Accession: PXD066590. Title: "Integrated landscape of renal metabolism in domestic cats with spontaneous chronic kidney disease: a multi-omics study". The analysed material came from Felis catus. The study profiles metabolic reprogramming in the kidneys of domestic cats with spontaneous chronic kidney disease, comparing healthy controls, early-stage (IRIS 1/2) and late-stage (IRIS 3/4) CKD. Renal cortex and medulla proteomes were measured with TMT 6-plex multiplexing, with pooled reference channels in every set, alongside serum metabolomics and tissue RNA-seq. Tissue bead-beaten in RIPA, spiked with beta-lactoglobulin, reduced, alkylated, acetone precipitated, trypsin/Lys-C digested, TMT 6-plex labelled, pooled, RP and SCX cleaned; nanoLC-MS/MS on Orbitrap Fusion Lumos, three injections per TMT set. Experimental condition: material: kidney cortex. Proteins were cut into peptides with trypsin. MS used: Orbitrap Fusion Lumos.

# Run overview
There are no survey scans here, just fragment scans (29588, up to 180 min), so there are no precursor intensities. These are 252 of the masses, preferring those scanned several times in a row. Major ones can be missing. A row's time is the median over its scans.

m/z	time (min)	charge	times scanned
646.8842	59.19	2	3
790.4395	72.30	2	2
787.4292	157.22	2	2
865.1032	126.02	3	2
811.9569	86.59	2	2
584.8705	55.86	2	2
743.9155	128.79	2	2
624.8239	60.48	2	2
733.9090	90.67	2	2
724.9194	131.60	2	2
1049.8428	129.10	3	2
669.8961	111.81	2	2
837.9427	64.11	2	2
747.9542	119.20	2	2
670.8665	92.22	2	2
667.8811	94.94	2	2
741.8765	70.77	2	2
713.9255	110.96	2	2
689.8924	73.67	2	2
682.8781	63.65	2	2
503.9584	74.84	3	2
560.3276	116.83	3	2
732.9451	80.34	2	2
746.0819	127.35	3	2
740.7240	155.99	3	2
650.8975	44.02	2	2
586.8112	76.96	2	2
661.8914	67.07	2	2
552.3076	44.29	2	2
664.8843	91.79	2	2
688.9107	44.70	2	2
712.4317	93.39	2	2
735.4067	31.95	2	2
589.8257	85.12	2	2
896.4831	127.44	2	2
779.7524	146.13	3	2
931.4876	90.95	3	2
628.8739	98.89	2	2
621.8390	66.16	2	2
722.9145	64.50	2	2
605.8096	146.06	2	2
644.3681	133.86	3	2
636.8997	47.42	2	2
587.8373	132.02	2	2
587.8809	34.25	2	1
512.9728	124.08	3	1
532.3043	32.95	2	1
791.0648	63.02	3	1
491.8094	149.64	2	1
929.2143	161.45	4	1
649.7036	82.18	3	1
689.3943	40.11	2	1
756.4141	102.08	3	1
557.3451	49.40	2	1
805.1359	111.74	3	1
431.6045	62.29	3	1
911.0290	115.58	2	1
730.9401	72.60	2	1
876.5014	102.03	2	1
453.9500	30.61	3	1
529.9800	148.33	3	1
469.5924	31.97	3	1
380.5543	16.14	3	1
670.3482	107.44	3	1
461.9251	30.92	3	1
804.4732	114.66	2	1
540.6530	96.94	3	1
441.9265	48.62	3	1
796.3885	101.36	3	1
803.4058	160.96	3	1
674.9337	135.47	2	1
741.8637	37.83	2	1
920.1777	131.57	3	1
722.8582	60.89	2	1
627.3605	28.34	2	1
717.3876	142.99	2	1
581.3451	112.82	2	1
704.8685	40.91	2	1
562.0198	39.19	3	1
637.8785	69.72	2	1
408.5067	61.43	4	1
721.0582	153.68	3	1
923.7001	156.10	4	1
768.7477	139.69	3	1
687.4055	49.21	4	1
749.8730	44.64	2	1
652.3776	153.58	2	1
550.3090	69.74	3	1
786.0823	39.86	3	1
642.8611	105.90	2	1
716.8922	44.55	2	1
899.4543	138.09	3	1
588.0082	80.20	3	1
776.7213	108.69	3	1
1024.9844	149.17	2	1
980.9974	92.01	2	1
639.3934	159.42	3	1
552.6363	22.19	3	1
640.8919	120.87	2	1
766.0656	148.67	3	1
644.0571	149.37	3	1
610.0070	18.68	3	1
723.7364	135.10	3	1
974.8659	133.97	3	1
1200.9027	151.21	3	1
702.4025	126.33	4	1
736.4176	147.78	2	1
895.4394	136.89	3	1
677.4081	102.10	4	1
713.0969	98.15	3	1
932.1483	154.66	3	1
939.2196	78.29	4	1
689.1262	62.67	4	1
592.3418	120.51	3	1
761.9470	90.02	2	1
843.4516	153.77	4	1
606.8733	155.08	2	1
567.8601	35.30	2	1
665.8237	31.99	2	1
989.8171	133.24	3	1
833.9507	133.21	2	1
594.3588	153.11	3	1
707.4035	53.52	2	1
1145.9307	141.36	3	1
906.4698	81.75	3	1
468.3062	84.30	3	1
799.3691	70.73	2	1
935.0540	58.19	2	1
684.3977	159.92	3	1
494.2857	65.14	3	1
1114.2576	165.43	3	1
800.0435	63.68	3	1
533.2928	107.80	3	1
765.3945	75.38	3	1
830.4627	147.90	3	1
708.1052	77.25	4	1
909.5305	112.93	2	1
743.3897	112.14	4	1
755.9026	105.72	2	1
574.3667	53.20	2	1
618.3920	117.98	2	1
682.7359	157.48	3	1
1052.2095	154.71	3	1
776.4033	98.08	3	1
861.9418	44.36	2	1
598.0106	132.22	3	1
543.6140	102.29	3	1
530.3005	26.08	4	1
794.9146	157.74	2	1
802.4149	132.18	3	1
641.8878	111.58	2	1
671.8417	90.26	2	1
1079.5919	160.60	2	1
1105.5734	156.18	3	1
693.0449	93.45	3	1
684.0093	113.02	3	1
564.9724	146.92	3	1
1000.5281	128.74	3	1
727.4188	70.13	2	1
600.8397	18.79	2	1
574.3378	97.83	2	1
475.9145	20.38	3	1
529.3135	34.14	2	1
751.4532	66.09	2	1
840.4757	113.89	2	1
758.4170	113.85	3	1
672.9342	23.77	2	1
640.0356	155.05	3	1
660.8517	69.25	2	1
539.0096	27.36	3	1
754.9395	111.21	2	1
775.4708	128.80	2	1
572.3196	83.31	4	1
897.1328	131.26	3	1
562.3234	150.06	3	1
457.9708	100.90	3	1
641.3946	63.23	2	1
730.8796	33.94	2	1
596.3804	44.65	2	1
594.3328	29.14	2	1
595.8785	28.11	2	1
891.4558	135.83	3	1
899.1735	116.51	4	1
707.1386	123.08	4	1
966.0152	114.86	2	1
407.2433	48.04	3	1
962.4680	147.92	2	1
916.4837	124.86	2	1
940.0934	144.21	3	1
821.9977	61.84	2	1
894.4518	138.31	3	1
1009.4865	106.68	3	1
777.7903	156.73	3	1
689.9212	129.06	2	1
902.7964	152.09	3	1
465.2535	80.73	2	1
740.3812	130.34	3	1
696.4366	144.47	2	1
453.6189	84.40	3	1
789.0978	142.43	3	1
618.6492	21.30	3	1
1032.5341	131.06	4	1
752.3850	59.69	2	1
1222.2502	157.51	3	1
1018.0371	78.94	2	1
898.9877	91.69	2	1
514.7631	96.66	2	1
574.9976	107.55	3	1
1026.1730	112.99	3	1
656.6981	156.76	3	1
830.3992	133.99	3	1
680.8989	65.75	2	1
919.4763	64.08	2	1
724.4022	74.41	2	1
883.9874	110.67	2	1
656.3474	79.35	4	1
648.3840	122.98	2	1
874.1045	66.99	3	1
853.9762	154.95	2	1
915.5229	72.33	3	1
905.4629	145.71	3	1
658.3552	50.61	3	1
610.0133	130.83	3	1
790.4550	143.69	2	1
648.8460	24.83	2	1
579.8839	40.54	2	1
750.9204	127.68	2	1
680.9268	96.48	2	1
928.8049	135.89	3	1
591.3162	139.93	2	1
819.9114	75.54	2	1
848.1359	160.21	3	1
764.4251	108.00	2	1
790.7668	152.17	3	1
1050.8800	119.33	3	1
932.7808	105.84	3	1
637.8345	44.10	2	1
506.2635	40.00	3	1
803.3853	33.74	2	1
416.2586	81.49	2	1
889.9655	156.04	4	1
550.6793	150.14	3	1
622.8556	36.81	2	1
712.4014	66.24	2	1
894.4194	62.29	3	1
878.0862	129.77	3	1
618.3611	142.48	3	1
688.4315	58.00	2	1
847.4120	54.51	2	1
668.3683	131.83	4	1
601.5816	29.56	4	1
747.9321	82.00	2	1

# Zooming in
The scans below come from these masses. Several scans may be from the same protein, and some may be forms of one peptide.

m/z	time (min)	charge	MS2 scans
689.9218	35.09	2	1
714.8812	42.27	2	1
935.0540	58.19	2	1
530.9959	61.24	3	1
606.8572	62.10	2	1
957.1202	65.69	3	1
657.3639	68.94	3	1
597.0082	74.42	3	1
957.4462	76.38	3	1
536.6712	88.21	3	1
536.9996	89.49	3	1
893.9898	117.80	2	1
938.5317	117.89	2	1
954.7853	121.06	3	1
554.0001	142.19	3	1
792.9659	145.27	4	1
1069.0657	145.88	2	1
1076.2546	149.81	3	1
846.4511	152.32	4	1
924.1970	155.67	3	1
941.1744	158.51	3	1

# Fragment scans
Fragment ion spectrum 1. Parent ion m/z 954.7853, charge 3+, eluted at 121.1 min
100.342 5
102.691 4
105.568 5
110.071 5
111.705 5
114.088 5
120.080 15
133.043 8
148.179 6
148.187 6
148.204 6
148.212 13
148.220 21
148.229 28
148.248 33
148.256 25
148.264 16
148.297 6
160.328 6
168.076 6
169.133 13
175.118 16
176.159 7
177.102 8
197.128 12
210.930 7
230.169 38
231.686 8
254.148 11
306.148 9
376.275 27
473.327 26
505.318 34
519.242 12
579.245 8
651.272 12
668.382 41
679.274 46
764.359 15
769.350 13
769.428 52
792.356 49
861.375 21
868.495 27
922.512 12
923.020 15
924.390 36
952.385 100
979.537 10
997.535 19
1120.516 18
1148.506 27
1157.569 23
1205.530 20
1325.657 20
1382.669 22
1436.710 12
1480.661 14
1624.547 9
Peptide: [TMT6plex]-C[Carbamidomethyl]EC[Carbamidomethyl]IC[Carbamidomethyl]PVGFQGPAC[Carbamidomethyl]EVTYEK[TMT6plex]
Probability correct: 0.99
From: MACPF domain-containing protein (DNER, A0ABI8A6C1)
Labelled peaks: Imm-F 120.080, Imm-C(cam) 133.043, int. PV-CO 169.133, int. PV 197.128, tag ion 230.169, int. PVG 254.148, y1 376.275, y2 505.318, b2 519.242, a3 651.272, y3 668.382, b3 679.274, a4 764.359, y4 769.428, b4 792.356, y5 868.495, a5 924.390, b5 952.385, y6-H2O 979.537, y6 997.535, a7 1120.516, b7 1148.506, y7 1157.569, b8 1205.530, y9 1325.657, y10 1382.669, b10 1480.661

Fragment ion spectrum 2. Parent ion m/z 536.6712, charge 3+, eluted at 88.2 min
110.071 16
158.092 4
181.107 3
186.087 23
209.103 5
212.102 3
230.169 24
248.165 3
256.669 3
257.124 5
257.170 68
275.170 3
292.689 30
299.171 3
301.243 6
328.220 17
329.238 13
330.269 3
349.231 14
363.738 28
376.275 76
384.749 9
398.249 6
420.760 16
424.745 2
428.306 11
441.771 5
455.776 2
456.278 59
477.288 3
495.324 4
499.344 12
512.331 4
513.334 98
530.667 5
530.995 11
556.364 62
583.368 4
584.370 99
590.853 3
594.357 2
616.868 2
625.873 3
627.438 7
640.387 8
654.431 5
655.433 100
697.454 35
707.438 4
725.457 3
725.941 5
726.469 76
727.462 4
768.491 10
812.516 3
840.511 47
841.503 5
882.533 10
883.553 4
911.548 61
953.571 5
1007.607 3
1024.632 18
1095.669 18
Peptide: [TMT6plex]-VVAGVANALAHK[TMT6plex]
Probability correct: 0.99
From: Hemoglobin subunit beta-A/B (HBB, P07412) (or a close relative)
Labelled peaks: Imm-H 110.071, int. AN-CO 158.092, int. AH-CO 181.107, int. AN 186.087, int. AH 209.103, tag ion 230.169, int. ANA 257.124, y2^2 257.170, y3^2 292.689, int. NAL 299.171, a1 301.243, b1 329.238, y4^2 349.231, y1 376.275, y5^2 384.749, b2 428.306, y6^2 441.771, y7^2 477.288, y2-H2O 495.324, b3 499.344, y2 513.334, p-H2O^3 530.667, p-NH3^3 530.995, b4 556.364, y3 584.370, y10^2 590.853, b11^2 616.868, a5 627.438, y11^2 640.387, b5 655.433, y4 697.454, b6 726.469, y5 768.491, a7 812.516, b7 840.511, y6 882.533, a8 883.553, b8 911.548, y7 953.571, b9-NH3 1007.607, b9 1024.632, b10 1095.669

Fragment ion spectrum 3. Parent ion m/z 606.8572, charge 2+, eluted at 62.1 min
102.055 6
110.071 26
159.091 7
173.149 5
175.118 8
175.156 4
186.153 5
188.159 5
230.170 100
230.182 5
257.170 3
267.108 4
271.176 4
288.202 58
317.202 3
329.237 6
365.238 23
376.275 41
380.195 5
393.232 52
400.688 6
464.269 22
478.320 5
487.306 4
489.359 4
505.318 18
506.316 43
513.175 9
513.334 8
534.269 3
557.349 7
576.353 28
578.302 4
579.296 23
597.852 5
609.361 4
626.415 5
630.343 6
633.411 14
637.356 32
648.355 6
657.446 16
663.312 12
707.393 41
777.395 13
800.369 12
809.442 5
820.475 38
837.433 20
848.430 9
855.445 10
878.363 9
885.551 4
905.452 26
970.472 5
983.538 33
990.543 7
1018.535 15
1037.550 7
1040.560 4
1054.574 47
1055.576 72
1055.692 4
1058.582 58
Peptide: unidentified

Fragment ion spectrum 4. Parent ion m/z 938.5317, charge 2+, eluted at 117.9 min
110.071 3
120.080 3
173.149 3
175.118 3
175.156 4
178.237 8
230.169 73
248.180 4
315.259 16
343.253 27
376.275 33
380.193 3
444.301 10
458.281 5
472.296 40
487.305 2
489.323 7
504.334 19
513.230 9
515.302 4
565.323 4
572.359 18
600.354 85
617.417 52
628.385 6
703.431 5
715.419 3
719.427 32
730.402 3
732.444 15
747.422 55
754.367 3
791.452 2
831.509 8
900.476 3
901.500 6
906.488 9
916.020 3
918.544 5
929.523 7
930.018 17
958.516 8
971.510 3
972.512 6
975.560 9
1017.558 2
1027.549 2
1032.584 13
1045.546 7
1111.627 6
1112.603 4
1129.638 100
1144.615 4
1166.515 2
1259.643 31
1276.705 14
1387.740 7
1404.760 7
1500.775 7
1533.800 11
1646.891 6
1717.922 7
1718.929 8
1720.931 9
Peptide: [TMT6plex]-LEQFPGGSVDLQK[TMT6plex]
Probability correct: 0.99
From: Ethylmalonyl-CoA decarboxylase (ECHDC1, A0ABI7XGP5)
Labelled peaks: Imm-F 120.080, tag ion 230.169, a1 315.259, b1 343.253, y1 376.275, a2 444.301, b2 472.296, y2-NH3 487.305, y2 504.334, int. PGGSVD 513.230, y9^2 565.323, a3 572.359, b3 600.354, y3 617.417, y4-NH3 715.419, a4 719.427, b4-NH3 730.402, y4 732.444, b4 747.422, y5 831.509, b6 901.500, y6 918.544, p-H2O^2 929.523, p-NH3^2 930.018, b7 958.516, y7 975.560, a8 1017.558, y8 1032.584, b8 1045.546, y9-H2O 1111.627, y9-NH3 1112.603, y9 1129.638, b9 1144.615, b10 1259.643, y10 1276.705, y11-NH3 1387.740, y11 1404.760, b12 1500.775, y12 1533.800

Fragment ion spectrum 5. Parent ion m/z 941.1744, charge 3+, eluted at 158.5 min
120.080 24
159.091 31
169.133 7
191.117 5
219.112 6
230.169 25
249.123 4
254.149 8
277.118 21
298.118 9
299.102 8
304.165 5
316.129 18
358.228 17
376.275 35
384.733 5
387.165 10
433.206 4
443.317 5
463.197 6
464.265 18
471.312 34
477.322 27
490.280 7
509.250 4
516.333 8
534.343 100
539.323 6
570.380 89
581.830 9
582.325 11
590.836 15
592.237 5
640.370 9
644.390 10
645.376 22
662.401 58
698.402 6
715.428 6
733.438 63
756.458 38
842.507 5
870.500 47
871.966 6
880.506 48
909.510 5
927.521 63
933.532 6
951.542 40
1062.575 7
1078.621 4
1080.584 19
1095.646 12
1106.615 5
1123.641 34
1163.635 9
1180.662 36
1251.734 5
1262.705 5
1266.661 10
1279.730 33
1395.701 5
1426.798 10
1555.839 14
Peptide: [TMT6plex]-QIVWNGPVGVFEWEAFAQGTK[TMT6plex]
Probability correct: 0.99
From: Phosphoglycerate kinase (PGK1, A0ABI7VS79)
Labelled peaks: Imm-F 120.080, Imm-W 159.091, int. AF-CO 191.117, int. AF 219.112, tag ion 230.169, int. FE-CO 249.123, int. GPV 254.149, int. FE 277.118, int. EW-H2O 298.118, int. GVF 304.165, int. EW 316.129, b1 358.228, y1 376.275, int. WEA 387.165, int. GVFE 433.206, a2 443.317, int. FEW 463.197, b2 471.312, y2 477.322, y3-H2O 516.333, y3 534.343, b3 570.380, int. FEWE 592.237, y4-H2O 644.390, y4-NH3 645.376, y4 662.401, y5-H2O 715.428, y5 733.438, b4 756.458, a5 842.507, b5 870.500, y6 880.506, b6-H2O 909.510, b6 927.521, y7-H2O 933.532, y7 951.542, y8-H2O 1062.575, y8 1080.584, a8 1095.646, b8-NH3 1106.615, b8 1123.641, b9-NH3 1163.635, b9 1180.662, a10 1251.734, b10-NH3 1262.705, y9 1266.661, b10 1279.730, y10 1395.701, b11 1426.798, b12 1555.839

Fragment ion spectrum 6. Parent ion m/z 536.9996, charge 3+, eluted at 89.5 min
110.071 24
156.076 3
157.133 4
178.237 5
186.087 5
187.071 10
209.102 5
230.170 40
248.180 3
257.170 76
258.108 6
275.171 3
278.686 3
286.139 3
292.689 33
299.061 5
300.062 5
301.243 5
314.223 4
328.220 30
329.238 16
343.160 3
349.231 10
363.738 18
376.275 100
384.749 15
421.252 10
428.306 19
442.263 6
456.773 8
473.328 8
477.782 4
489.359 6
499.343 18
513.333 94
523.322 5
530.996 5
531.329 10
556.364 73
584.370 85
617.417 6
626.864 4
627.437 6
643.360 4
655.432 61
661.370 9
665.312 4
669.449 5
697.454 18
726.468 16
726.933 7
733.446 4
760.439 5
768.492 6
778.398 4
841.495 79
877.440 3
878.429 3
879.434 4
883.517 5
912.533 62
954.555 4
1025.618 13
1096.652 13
Compared with scan 2, this peptide measures about 0.99 Da heavier. Shared peaks include scan 2's y2, y2^2, y3, y3^2, y4, y4^2, y5 and y5^2. Shifted by that mass: scan 2's b7 to 841.495, b8 to 912.533, b9 to 1025.618, b10 to 1096.652, y6 to 883.517.
Peptide: [TMT6plex]-VVAGVAN[Deamidated]ALAHK[TMT6plex]
Probability correct: 0.99
From: Hemoglobin subunit beta-A/B (HBB, P07412) (or a close relative)
Labelled peaks: Imm-H 110.071, int. AN[Deamidated] 187.071, int. AH 209.102, tag ion 230.170, y2^2 257.170, int. AN[Deamidated]A 258.108, int. VAN[Deamidated] 286.139, y3^2 292.689, a1 301.243, b1 329.238, int. GVAN[Deamidated] 343.160, y4^2 349.231, y1 376.275, y5^2 384.749, b2 428.306, y6^2 442.263, y7^2 477.782, b3 499.343, y2 513.333, p-H2O^3 530.996, b4 556.364, y3 584.370, a5 627.437, b5 655.432, y4 697.454, b6 726.468, y5 768.492, b7 841.495, y6 883.517, b8 912.533, y7 954.555, b9 1025.618, b10 1096.652

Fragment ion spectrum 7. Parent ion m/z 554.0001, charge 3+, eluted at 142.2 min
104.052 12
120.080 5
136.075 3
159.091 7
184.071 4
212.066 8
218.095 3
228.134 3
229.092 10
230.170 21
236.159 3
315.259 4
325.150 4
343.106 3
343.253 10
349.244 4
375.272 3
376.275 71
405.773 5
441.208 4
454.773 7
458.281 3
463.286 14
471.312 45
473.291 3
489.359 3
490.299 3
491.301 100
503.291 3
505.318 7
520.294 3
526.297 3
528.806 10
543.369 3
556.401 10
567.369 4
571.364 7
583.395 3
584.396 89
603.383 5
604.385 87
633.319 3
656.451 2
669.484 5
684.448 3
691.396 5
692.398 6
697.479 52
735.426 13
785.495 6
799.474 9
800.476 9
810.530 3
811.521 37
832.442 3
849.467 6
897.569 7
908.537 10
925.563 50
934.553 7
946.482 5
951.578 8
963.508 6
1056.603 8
Peptide: [TMT6plex]-IQLINNMLDK[TMT6plex]
Probability correct: 0.99
From: Phosphoglycerate kinase (PGK1, A0ABI7VS79)
Labelled peaks: Imm-M 104.052, int. IN 228.134, int. NN 229.092, tag ion 230.170, a1 315.259, b1 343.253, y1 376.275, b2 471.312, y2-H2O 473.291, y2 491.301, a3 556.401, b3-NH3 567.369, b3 584.396, y3 604.385, a4 669.484, b4 697.479, y4 735.426, b5 811.521, y5-NH3 832.442, y5 849.467, a6 897.569, b6-NH3 908.537, b6 925.563, y6-NH3 946.482, y6 963.508, b7 1056.603

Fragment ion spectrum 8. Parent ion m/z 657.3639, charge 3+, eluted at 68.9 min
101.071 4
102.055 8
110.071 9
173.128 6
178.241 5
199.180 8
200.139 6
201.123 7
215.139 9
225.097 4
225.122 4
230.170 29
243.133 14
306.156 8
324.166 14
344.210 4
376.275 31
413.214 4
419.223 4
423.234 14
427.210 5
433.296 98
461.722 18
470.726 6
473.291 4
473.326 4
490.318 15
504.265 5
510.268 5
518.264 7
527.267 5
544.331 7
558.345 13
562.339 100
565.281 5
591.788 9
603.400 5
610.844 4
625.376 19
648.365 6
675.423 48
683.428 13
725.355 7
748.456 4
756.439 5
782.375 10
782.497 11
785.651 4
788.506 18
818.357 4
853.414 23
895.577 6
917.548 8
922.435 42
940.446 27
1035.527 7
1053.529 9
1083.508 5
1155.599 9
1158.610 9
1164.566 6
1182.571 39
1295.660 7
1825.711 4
Peptide: VSHVSTGGGASLELLEGK[TMT6plex]
Probability correct: 0.99
From: Phosphoglycerate kinase (PGK1, A0ABI7VS79)
Labelled peaks: Imm-E 102.055, Imm-H 110.071, int. SL-CO 173.128, int. SL 201.123, int. LE-CO 215.139, int. SH 225.097, int. LE-H2O 225.122, tag ion 230.170, int. LE 243.133, b3 324.166, y1 376.275, b4 423.234, b10^2 427.210, y2 433.296, b11-H2O^2 461.722, b11^2 470.726, b5 510.268, b12-H2O^2 518.264, b12^2 527.267, y3-H2O 544.331, y3 562.339, b13^2 591.788, y4 675.423, b8 725.355, b9 782.375, y5 788.506, b10 853.414, y6 917.548, b11-H2O 922.435, b11 940.446, b12-H2O 1035.527, b12 1053.529, b13-H2O 1164.566, b13 1182.571, b14 1295.660

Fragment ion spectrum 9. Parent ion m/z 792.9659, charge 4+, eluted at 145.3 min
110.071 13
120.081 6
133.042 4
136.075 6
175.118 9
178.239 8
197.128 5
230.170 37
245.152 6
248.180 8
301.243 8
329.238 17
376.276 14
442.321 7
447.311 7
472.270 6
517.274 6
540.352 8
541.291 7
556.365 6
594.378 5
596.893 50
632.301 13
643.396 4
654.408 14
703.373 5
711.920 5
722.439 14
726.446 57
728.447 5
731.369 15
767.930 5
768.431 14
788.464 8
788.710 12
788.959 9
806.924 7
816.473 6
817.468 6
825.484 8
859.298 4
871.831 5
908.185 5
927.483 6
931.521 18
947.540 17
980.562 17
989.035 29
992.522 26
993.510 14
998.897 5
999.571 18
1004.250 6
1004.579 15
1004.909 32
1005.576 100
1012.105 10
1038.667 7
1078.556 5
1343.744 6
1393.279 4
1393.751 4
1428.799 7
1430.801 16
Peptide: [TMT6plex]-VLNSFSDGLK[TMT6plex]NIDDLK[TMT6plex]GAFAK[TMT6plex]
Probability correct: 0.99
From: Hemoglobin subunit beta-A/B (HBB, P07412) (or a close relative)
Labelled peaks: Imm-F 120.081, tag ion 230.170, a1 301.243, b1 329.238, y1 376.276, b2 442.321, y2 447.311, y6^2 540.352, b3 556.365, y3 594.378, y7^2 596.893, b4 643.396, y8^2 654.408, y9^2 711.920, y5 722.439, y14^3 726.446, p-H2O^4 788.464, p-NH3^4 788.710, p-NH3^4+i 788.959, b16^3 816.473, b11^2 817.468, y11^2 825.484, y18^3 871.831, b19^3 908.185, b13^2 931.521, y20^3 947.540, b14^2 989.035, b7 992.522

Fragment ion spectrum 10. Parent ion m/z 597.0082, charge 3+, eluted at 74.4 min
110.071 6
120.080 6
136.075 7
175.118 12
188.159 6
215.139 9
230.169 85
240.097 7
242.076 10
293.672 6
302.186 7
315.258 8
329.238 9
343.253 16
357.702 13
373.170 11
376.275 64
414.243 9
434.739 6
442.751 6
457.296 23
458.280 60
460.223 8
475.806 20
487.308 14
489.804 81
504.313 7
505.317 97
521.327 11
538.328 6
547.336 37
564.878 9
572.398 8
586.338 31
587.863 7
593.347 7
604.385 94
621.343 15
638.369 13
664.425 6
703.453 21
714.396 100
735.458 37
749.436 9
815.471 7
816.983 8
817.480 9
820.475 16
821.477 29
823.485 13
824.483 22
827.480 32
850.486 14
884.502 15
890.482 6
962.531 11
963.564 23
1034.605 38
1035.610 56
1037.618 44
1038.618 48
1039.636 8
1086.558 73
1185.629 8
Peptide: [TMT6plex]-VQEQLGSDVVEK[TMT6plex]
Probability correct: 0.99
From: Phosphomannomutase (PMM2, A0ABI7WP65)
Labelled peaks: tag ion 230.169, b1 329.238, int. LGSD 373.170, y1 376.275, b2 457.296, y2-H2O 487.308, y2 505.317, b3 586.338, y3 604.385, y4 703.453, b4 714.396, b5 827.480, b6 884.502, y7 962.531, b8 1086.558, b9 1185.629

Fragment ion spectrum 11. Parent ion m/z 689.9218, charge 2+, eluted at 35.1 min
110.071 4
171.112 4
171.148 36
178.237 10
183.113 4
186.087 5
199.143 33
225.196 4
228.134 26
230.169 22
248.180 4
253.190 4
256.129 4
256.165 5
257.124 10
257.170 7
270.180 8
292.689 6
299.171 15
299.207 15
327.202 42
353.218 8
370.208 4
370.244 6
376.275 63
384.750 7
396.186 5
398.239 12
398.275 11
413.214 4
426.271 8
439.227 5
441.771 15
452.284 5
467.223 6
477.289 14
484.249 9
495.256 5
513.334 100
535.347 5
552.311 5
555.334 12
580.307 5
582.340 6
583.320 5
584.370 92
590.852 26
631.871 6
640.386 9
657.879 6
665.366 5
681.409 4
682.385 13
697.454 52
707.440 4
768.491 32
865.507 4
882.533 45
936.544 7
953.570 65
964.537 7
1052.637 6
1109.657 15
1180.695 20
Relative to scan 2, this peptide measures about 229.16 Da lighter. Recurring here: scan 2's y4, y5, y6, y6^2, y7, y7^2, y10^2 and y11^2. Shifted by that mass: scan 2's b2 to 199.143, b3 to 270.180, b4 to 327.202, b5 to 426.271, b8 to 682.385.
Peptide: VVAGVANALAHK[TMT6plex]
Probability correct: 0.99
From: Hemoglobin subunit beta-A/B (HBB, P07412) (or a close relative)
Labelled peaks: Imm-H 110.071, int. VA 171.112, a2 171.148, int. AN 186.087, b2 199.143, int. VAG 228.134, tag ion 230.169, int. ALA 256.165, int. ANA 257.124, b3 270.180, int. NAL 299.171, a4 299.207, b4 327.202, int. ANAL 370.208, y1 376.275, a5 398.275, b5 426.271, y6^2 441.771, y7^2 477.289, y2 513.334, y9^2 555.334, y10-NH3^2 582.340, y3 584.370, y10^2 590.852, y11-NH3^2 631.871, y11^2 640.386, b8-NH3 665.366, p-NH3^2 681.409, b8 682.385, y4 697.454, y5 768.491, y6-NH3 865.507, y6 882.533, y7-NH3 936.544, y7 953.570, y8 1052.637, y9 1109.657, y10 1180.695

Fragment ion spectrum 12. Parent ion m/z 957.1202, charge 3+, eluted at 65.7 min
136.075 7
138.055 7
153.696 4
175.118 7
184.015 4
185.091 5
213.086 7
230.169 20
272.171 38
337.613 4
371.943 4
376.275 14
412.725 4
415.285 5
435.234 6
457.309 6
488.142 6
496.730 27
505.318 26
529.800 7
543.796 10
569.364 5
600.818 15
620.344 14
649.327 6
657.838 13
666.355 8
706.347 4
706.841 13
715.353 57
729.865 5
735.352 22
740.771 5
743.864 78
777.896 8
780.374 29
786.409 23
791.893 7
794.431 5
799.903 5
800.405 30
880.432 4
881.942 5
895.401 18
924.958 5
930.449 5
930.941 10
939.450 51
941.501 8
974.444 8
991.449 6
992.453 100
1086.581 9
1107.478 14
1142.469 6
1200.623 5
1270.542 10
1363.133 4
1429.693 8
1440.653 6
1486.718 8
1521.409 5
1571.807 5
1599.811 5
Peptide: [TMT6plex]-ARPEGAFQNNDGLYDPDC[Carbamidomethyl]DEK[TMT6plex]
Probability correct: 0.99
From: Epithelial cell adhesion molecule (EPCAM, A0ABI7X5K1)
Labelled peaks: Imm-Y 136.075, int. DP-CO 185.091, int. DP 213.086, tag ion 230.169, y1 376.275, b2 457.309, int. DPDC[Carbamidomethyl] 488.142, y6^2 496.730, y2 505.318, b8^2 543.796, b9^2 600.818, y3 620.344, b10-NH3^2 649.327, b10^2 657.838, b11-H2O^2 706.347, b11-NH3^2 706.841, b11^2 715.353, b12-NH3^2 735.352, b12^2 743.864, y4 780.374, b13-NH3^2 791.893, b6-NH3 794.431, b13^2 800.405, b14^2 881.942, y5 895.401, b15-H2O^2 930.449, b15-NH3^2 930.941, b15^2 939.450, b7-NH3 941.501, y6-H2O 974.444, y6 992.453, b8 1086.581, y7 1107.478, b9 1200.623, y8 1270.542, b11 1429.693, y10 1440.653, b12 1486.718, a13 1571.807, b13 1599.811

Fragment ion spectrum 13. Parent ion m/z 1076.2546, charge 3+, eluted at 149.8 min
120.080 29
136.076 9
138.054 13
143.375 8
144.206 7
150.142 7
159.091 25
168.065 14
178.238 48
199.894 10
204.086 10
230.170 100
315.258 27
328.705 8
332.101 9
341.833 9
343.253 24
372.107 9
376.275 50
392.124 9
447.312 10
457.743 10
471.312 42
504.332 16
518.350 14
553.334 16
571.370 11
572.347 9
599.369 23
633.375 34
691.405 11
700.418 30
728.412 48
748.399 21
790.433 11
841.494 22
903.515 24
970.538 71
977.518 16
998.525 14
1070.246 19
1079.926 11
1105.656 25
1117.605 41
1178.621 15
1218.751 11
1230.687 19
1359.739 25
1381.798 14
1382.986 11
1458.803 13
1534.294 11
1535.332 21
Peptide: none found

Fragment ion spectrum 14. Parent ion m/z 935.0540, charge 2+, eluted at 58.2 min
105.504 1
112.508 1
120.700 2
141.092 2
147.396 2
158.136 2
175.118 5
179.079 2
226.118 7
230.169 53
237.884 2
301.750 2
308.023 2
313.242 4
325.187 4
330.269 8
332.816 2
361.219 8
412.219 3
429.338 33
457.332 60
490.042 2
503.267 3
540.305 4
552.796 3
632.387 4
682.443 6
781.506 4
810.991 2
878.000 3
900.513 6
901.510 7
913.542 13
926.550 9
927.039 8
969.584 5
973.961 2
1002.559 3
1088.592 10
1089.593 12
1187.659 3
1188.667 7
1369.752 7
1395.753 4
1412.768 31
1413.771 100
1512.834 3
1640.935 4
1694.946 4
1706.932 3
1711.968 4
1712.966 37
Peptide: not identified

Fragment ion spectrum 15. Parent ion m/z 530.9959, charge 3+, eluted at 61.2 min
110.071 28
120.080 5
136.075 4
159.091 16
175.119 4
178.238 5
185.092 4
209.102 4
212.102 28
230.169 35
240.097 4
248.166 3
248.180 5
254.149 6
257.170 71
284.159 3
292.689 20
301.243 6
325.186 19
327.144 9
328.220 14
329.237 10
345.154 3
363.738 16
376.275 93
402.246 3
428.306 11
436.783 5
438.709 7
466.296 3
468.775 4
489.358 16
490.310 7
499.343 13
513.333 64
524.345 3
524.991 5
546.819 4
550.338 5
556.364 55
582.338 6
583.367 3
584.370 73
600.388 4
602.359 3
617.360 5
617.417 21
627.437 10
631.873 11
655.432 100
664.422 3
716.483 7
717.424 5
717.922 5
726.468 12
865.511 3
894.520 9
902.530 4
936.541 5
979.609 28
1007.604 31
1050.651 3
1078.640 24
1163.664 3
Compared with scan 2, this peptide measures about 17.03 Da lighter. Recurring here: scan 2's b4, b5, b6, y1, y2, y2^2, y3 and y3^2. Moved by the same mass: that scan's b8 to 894.520, b9 to 1007.604, b10 to 1078.640, y6 to 865.511, y7 to 936.541.
Peptide: [TMT6plex]-VVAGVAN[Ammonia-loss]ALAHK[TMT6plex]
Probability correct: 0.75
From: Hemoglobin subunit beta-A/B (HBB, P07412) (or a close relative), if the peptide is right
Labelled peaks: Imm-H 110.071, int. AH 209.102, tag ion 230.169, int. AN[Ammonia-loss]A 240.097, y2^2 257.170, y3^2 292.689, a1 301.243, b1 329.237, y1 376.275, b2 428.306, y7^2 468.775, b3 499.343, y2 513.333, p-H2O^3 524.991, y9^2 546.819, b4 556.364, y10^2 582.338, y3 584.370, a5 627.437, y11^2 631.873, b5 655.432, b6 726.468, y6 865.511, b8 894.520, y7 936.541, a9 979.609, b9 1007.604, a10 1050.651, b10 1078.640, y10 1163.664

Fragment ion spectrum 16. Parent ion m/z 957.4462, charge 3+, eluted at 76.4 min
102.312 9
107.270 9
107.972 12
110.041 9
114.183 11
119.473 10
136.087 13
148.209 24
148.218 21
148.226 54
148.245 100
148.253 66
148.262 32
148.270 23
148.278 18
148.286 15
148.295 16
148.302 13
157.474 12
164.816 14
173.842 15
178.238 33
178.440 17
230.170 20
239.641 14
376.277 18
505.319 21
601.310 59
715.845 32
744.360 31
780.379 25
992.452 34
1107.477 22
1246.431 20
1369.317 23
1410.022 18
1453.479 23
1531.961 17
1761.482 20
Against scan 12, the neutral mass is about 0.98 Da heavier. Recurring here: scan 12's y1, y2, y4, y6 and y7. Shifted by that mass, divided by the ion's charge: scan 12's b9^2 to 601.310, b11^2 to 715.845, b12^2 to 744.360.
Peptide: [TMT6plex]-ARPEGAFQN[Deamidated]NDGLYDPDC[Carbamidomethyl]DEK[TMT6plex]
Probability correct: 0.80
From: Epithelial cell adhesion molecule (EPCAM, A0ABI7X5K1), if the peptide is right
Labelled peaks: tag ion 230.170, y1 376.277, y2 505.319, b9^2 601.310, b11^2 715.845, b12^2 744.360, y4 780.379, y6 992.452, y7 1107.477

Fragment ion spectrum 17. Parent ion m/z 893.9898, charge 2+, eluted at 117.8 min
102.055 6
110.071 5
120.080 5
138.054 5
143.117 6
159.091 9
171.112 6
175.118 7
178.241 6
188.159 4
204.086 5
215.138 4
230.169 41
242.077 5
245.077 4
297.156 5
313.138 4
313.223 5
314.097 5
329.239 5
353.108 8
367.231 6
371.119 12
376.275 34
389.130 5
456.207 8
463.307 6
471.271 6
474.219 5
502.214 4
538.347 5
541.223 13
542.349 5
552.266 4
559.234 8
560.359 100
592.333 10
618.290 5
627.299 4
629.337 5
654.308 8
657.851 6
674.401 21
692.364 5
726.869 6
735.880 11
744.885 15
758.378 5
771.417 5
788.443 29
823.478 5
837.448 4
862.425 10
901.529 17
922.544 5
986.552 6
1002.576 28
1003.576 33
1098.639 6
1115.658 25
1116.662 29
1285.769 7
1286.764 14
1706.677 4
Peptide: EDSGIGILTLNNPSK[TMT6plex]
Probability correct: 0.99
From: Ethylmalonyl-CoA decarboxylase (ECHDC1, A0ABI7XGP5)
Labelled peaks: a1 102.055, int. GI-CO 143.117, int. GI 171.112, int. LT 215.138, tag ion 230.169, b2 245.077, b3-H2O 314.097, b4-H2O 371.119, y1 376.275, b4 389.130, y2 463.307, a5 474.219, b5 502.214, b6-H2O 541.223, y3-H2O 542.349, b6 559.234, y3 560.359, b7-H2O 654.308, y4 674.401, y5-NH3 771.417, y5 788.443, y6 901.529, y7 1002.576, y7+i 1003.576, y8-NH3 1098.639, y8 1115.658, y8+i 1116.662, y10 1285.769

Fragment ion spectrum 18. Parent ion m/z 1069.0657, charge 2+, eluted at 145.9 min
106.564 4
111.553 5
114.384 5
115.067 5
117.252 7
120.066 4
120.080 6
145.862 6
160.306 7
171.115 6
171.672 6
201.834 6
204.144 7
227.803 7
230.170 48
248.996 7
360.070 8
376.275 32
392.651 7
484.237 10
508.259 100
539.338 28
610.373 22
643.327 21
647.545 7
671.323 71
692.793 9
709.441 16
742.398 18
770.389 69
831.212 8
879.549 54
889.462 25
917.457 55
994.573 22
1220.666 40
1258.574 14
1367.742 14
Peptide: [TMT6plex]-YDYVFPEN[Deamidated]GLVAYK[TMT6plex]
Probability correct: 0.99
From: Phosphomannomutase (PMM2, A0ABI7WP65)
Labelled peaks: Imm-F 120.080, tag ion 230.170, y1 376.275, b2 508.259, y2 539.338, y3 610.373, a3 643.327, b3 671.323, y4 709.441, a4 742.398, b4 770.389, y6 879.549, a5 889.462, b5 917.457, y7 994.573, y9 1220.666, b8 1258.574, y10 1367.742

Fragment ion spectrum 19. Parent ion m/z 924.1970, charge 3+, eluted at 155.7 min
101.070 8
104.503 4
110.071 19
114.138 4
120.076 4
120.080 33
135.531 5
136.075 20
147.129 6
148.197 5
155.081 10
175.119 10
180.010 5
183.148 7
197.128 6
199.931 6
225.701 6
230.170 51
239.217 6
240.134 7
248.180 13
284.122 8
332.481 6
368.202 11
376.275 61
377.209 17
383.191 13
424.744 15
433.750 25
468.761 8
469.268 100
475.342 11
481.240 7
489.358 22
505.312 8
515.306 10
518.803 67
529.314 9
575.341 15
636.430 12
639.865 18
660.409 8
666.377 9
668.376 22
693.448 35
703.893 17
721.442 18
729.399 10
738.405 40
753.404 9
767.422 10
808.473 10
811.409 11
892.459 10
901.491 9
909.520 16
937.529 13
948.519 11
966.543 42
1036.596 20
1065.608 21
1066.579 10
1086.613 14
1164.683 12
Peptide: [TMT6plex]-DALHSLAVLEGASLVVGTDGFIK[TMT6plex]
Probability correct: 0.99
From: Probable imidazolonepropionase (AMDHD1, A0ABI7XUB9)
Labelled peaks: Imm-H 110.071, Imm-F 120.080, tag ion 230.170, b5-H2O^2 368.202, y1 376.275, b5^2 377.209, b6-H2O^2 424.744, b6^2 433.750, b7^2 469.268, y2 489.358, b8^2 518.803, b3 529.314, b9^2 575.341, y3 636.430, b10^2 639.865, b4 666.377, b11^2 668.376, y4 693.448, b12^2 703.893, b13-H2O^2 738.405, b5 753.404, y5 808.473, y6 909.520, b7 937.529, y7 966.543, b8 1036.596, y8 1065.608, y9 1164.683

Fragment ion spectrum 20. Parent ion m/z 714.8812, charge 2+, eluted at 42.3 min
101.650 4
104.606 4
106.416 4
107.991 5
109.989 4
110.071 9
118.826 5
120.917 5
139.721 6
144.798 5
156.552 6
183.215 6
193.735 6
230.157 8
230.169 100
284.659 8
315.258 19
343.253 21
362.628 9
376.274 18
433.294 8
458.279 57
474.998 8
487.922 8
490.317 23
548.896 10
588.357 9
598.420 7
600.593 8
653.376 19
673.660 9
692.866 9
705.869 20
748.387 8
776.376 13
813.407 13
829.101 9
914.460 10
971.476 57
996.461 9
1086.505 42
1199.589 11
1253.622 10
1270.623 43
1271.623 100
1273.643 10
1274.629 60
Peptide: [TMT6plex]-IDGTC[Carbamidomethyl]YGGK[TMT6plex]
Probability correct: 0.99
From: Beta-defensin 1 (A0ABI7VVP4)
Labelled peaks: tag ion 230.169, a1 315.258, b1 343.253, y1 376.274, y2 433.294, b2 458.279, y3 490.317, y4 653.376, p-H2O^2 705.869, a5 748.387, b5 776.376, y5 813.407, y6 914.460, y7 971.476, b7 996.461, y8 1086.505

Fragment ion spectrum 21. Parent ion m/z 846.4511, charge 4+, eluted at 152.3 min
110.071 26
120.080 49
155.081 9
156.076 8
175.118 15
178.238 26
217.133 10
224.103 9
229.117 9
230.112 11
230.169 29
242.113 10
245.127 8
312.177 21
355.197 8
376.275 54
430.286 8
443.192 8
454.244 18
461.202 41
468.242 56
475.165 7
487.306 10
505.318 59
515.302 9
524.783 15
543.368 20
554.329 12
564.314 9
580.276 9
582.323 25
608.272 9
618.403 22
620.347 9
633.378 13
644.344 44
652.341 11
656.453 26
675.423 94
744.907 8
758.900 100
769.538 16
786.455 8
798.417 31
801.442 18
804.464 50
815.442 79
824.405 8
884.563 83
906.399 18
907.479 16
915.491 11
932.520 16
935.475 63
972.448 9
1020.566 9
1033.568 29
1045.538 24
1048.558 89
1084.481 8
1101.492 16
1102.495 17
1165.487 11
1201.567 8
Peptide: [TMT6plex]-DGIEPGHIPGTVNIPFTDFLTQEGLEK[TMT6plex]
Probability correct: 0.99
From: Sulfurtransferase (A0ABI7XSB2)
Labelled peaks: Imm-H 110.071, Imm-F 120.080, int. PG 155.081, int. PF-CO 217.133, int. TQ 230.112, tag ion 230.169, int. PF 245.127, int. PGTV 355.197, y1 376.275, int. PFTD 461.202, b7^2 468.242, a3 487.306, y2 505.318, b3 515.302, b8^2 524.783, int. PGTVNI 582.323, int. PFTDF 608.272, y3 618.403, b4 644.344, b11^2 652.341, y4 675.423, b13^2 758.900, y5-H2O 786.455, b6 798.417, y5 804.464, b14^2 815.442, a7 907.479, y6-NH3 915.491, y6 932.520, b7 935.475, a8 1020.566, y7 1033.568, b18^2 1045.538, b8 1048.558

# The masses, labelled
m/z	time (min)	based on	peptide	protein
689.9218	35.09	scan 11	VVAGVANALAHK[TMT6plex]	HBB (or a close relative)
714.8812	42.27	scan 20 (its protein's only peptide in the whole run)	[TMT6plex]-IDGTC[Carbamidomethyl]YGGK[TMT6plex]	Beta-defensin 1 (A0ABI7VVP4) (rests on one peptide)
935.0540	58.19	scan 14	unlabelled	-
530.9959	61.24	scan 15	[TMT6plex]-VVAGVAN[Ammonia-loss]ALAHK[TMT6plex] (uncertain)	HBB (or a close relative), if the peptide is right
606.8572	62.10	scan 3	unlabelled	-
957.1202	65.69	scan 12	[TMT6plex]-ARPEGAFQNNDGLYDPDC[Carbamidomethyl]DEK[TMT6plex]	EPCAM
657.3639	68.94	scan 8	VSHVSTGGGASLELLEGK[TMT6plex]	PGK1
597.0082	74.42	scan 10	[TMT6plex]-VQEQLGSDVVEK[TMT6plex]	PMM2
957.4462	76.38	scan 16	[TMT6plex]-ARPEGAFQN[Deamidated]NDGLYDPDC[Carbamidomethyl]DEK[TMT6plex] (uncertain)	EPCAM, if the peptide is right
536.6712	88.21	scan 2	[TMT6plex]-VVAGVANALAHK[TMT6plex]	HBB (or a close relative)
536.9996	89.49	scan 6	[TMT6plex]-VVAGVAN[Deamidated]ALAHK[TMT6plex]	HBB (or a close relative)
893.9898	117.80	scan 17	EDSGIGILTLNNPSK[TMT6plex]	ECHDC1
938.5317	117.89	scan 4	[TMT6plex]-LEQFPGGSVDLQK[TMT6plex]	ECHDC1
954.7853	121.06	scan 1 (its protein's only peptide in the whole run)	[TMT6plex]-C[Carbamidomethyl]EC[Carbamidomethyl]IC[Carbamidomethyl]PVGFQGPAC[Carbamidomethyl]EVTYEK[TMT6plex]	DNER (rests on one peptide)
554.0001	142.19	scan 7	[TMT6plex]-IQLINNMLDK[TMT6plex]	PGK1
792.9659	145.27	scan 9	[TMT6plex]-VLNSFSDGLK[TMT6plex]NIDDLK[TMT6plex]GAFAK[TMT6plex]	HBB (or a close relative)
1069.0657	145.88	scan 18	[TMT6plex]-YDYVFPEN[Deamidated]GLVAYK[TMT6plex]	PMM2
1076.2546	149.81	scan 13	unlabelled	-
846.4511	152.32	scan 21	[TMT6plex]-DGIEPGHIPGTVNIPFTDFLTQEGLEK[TMT6plex]	Sulfurtransferase (A0ABI7XSB2)
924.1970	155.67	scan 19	[TMT6plex]-DALHSLAVLEGASLVVGTDGFIK[TMT6plex]	AMDHD1
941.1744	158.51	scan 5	[TMT6plex]-QIVWNGPVGVFEWEAFAQGTK[TMT6plex]	PGK1

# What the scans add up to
- Scans 2, 6, 9 and 11: 2 peptides of Hemoglobin subunit beta-A/B (HBB, P07412). These scans cover residues 67-87 and 133-144 of its 146 residues. Scan 15 may belong here too.
- Scans 4 and 17: 2 peptides of Ethylmalonyl-CoA decarboxylase (ECHDC1, A0ABI7XGP5). These scans cover residues 47-74 of its 307 residues.
- Scans 5, 7 and 8: 3 peptides of Phosphoglycerate kinase (PGK1, A0ABI7VS79). These scans cover residues 221-230, 333-353 and 389-406 of its 417 residues.
- Scans 10 and 18: 2 peptides of Phosphomannomutase (PMM2, A0ABI7WP65). These scans cover residues 52-77 of its 246 residues.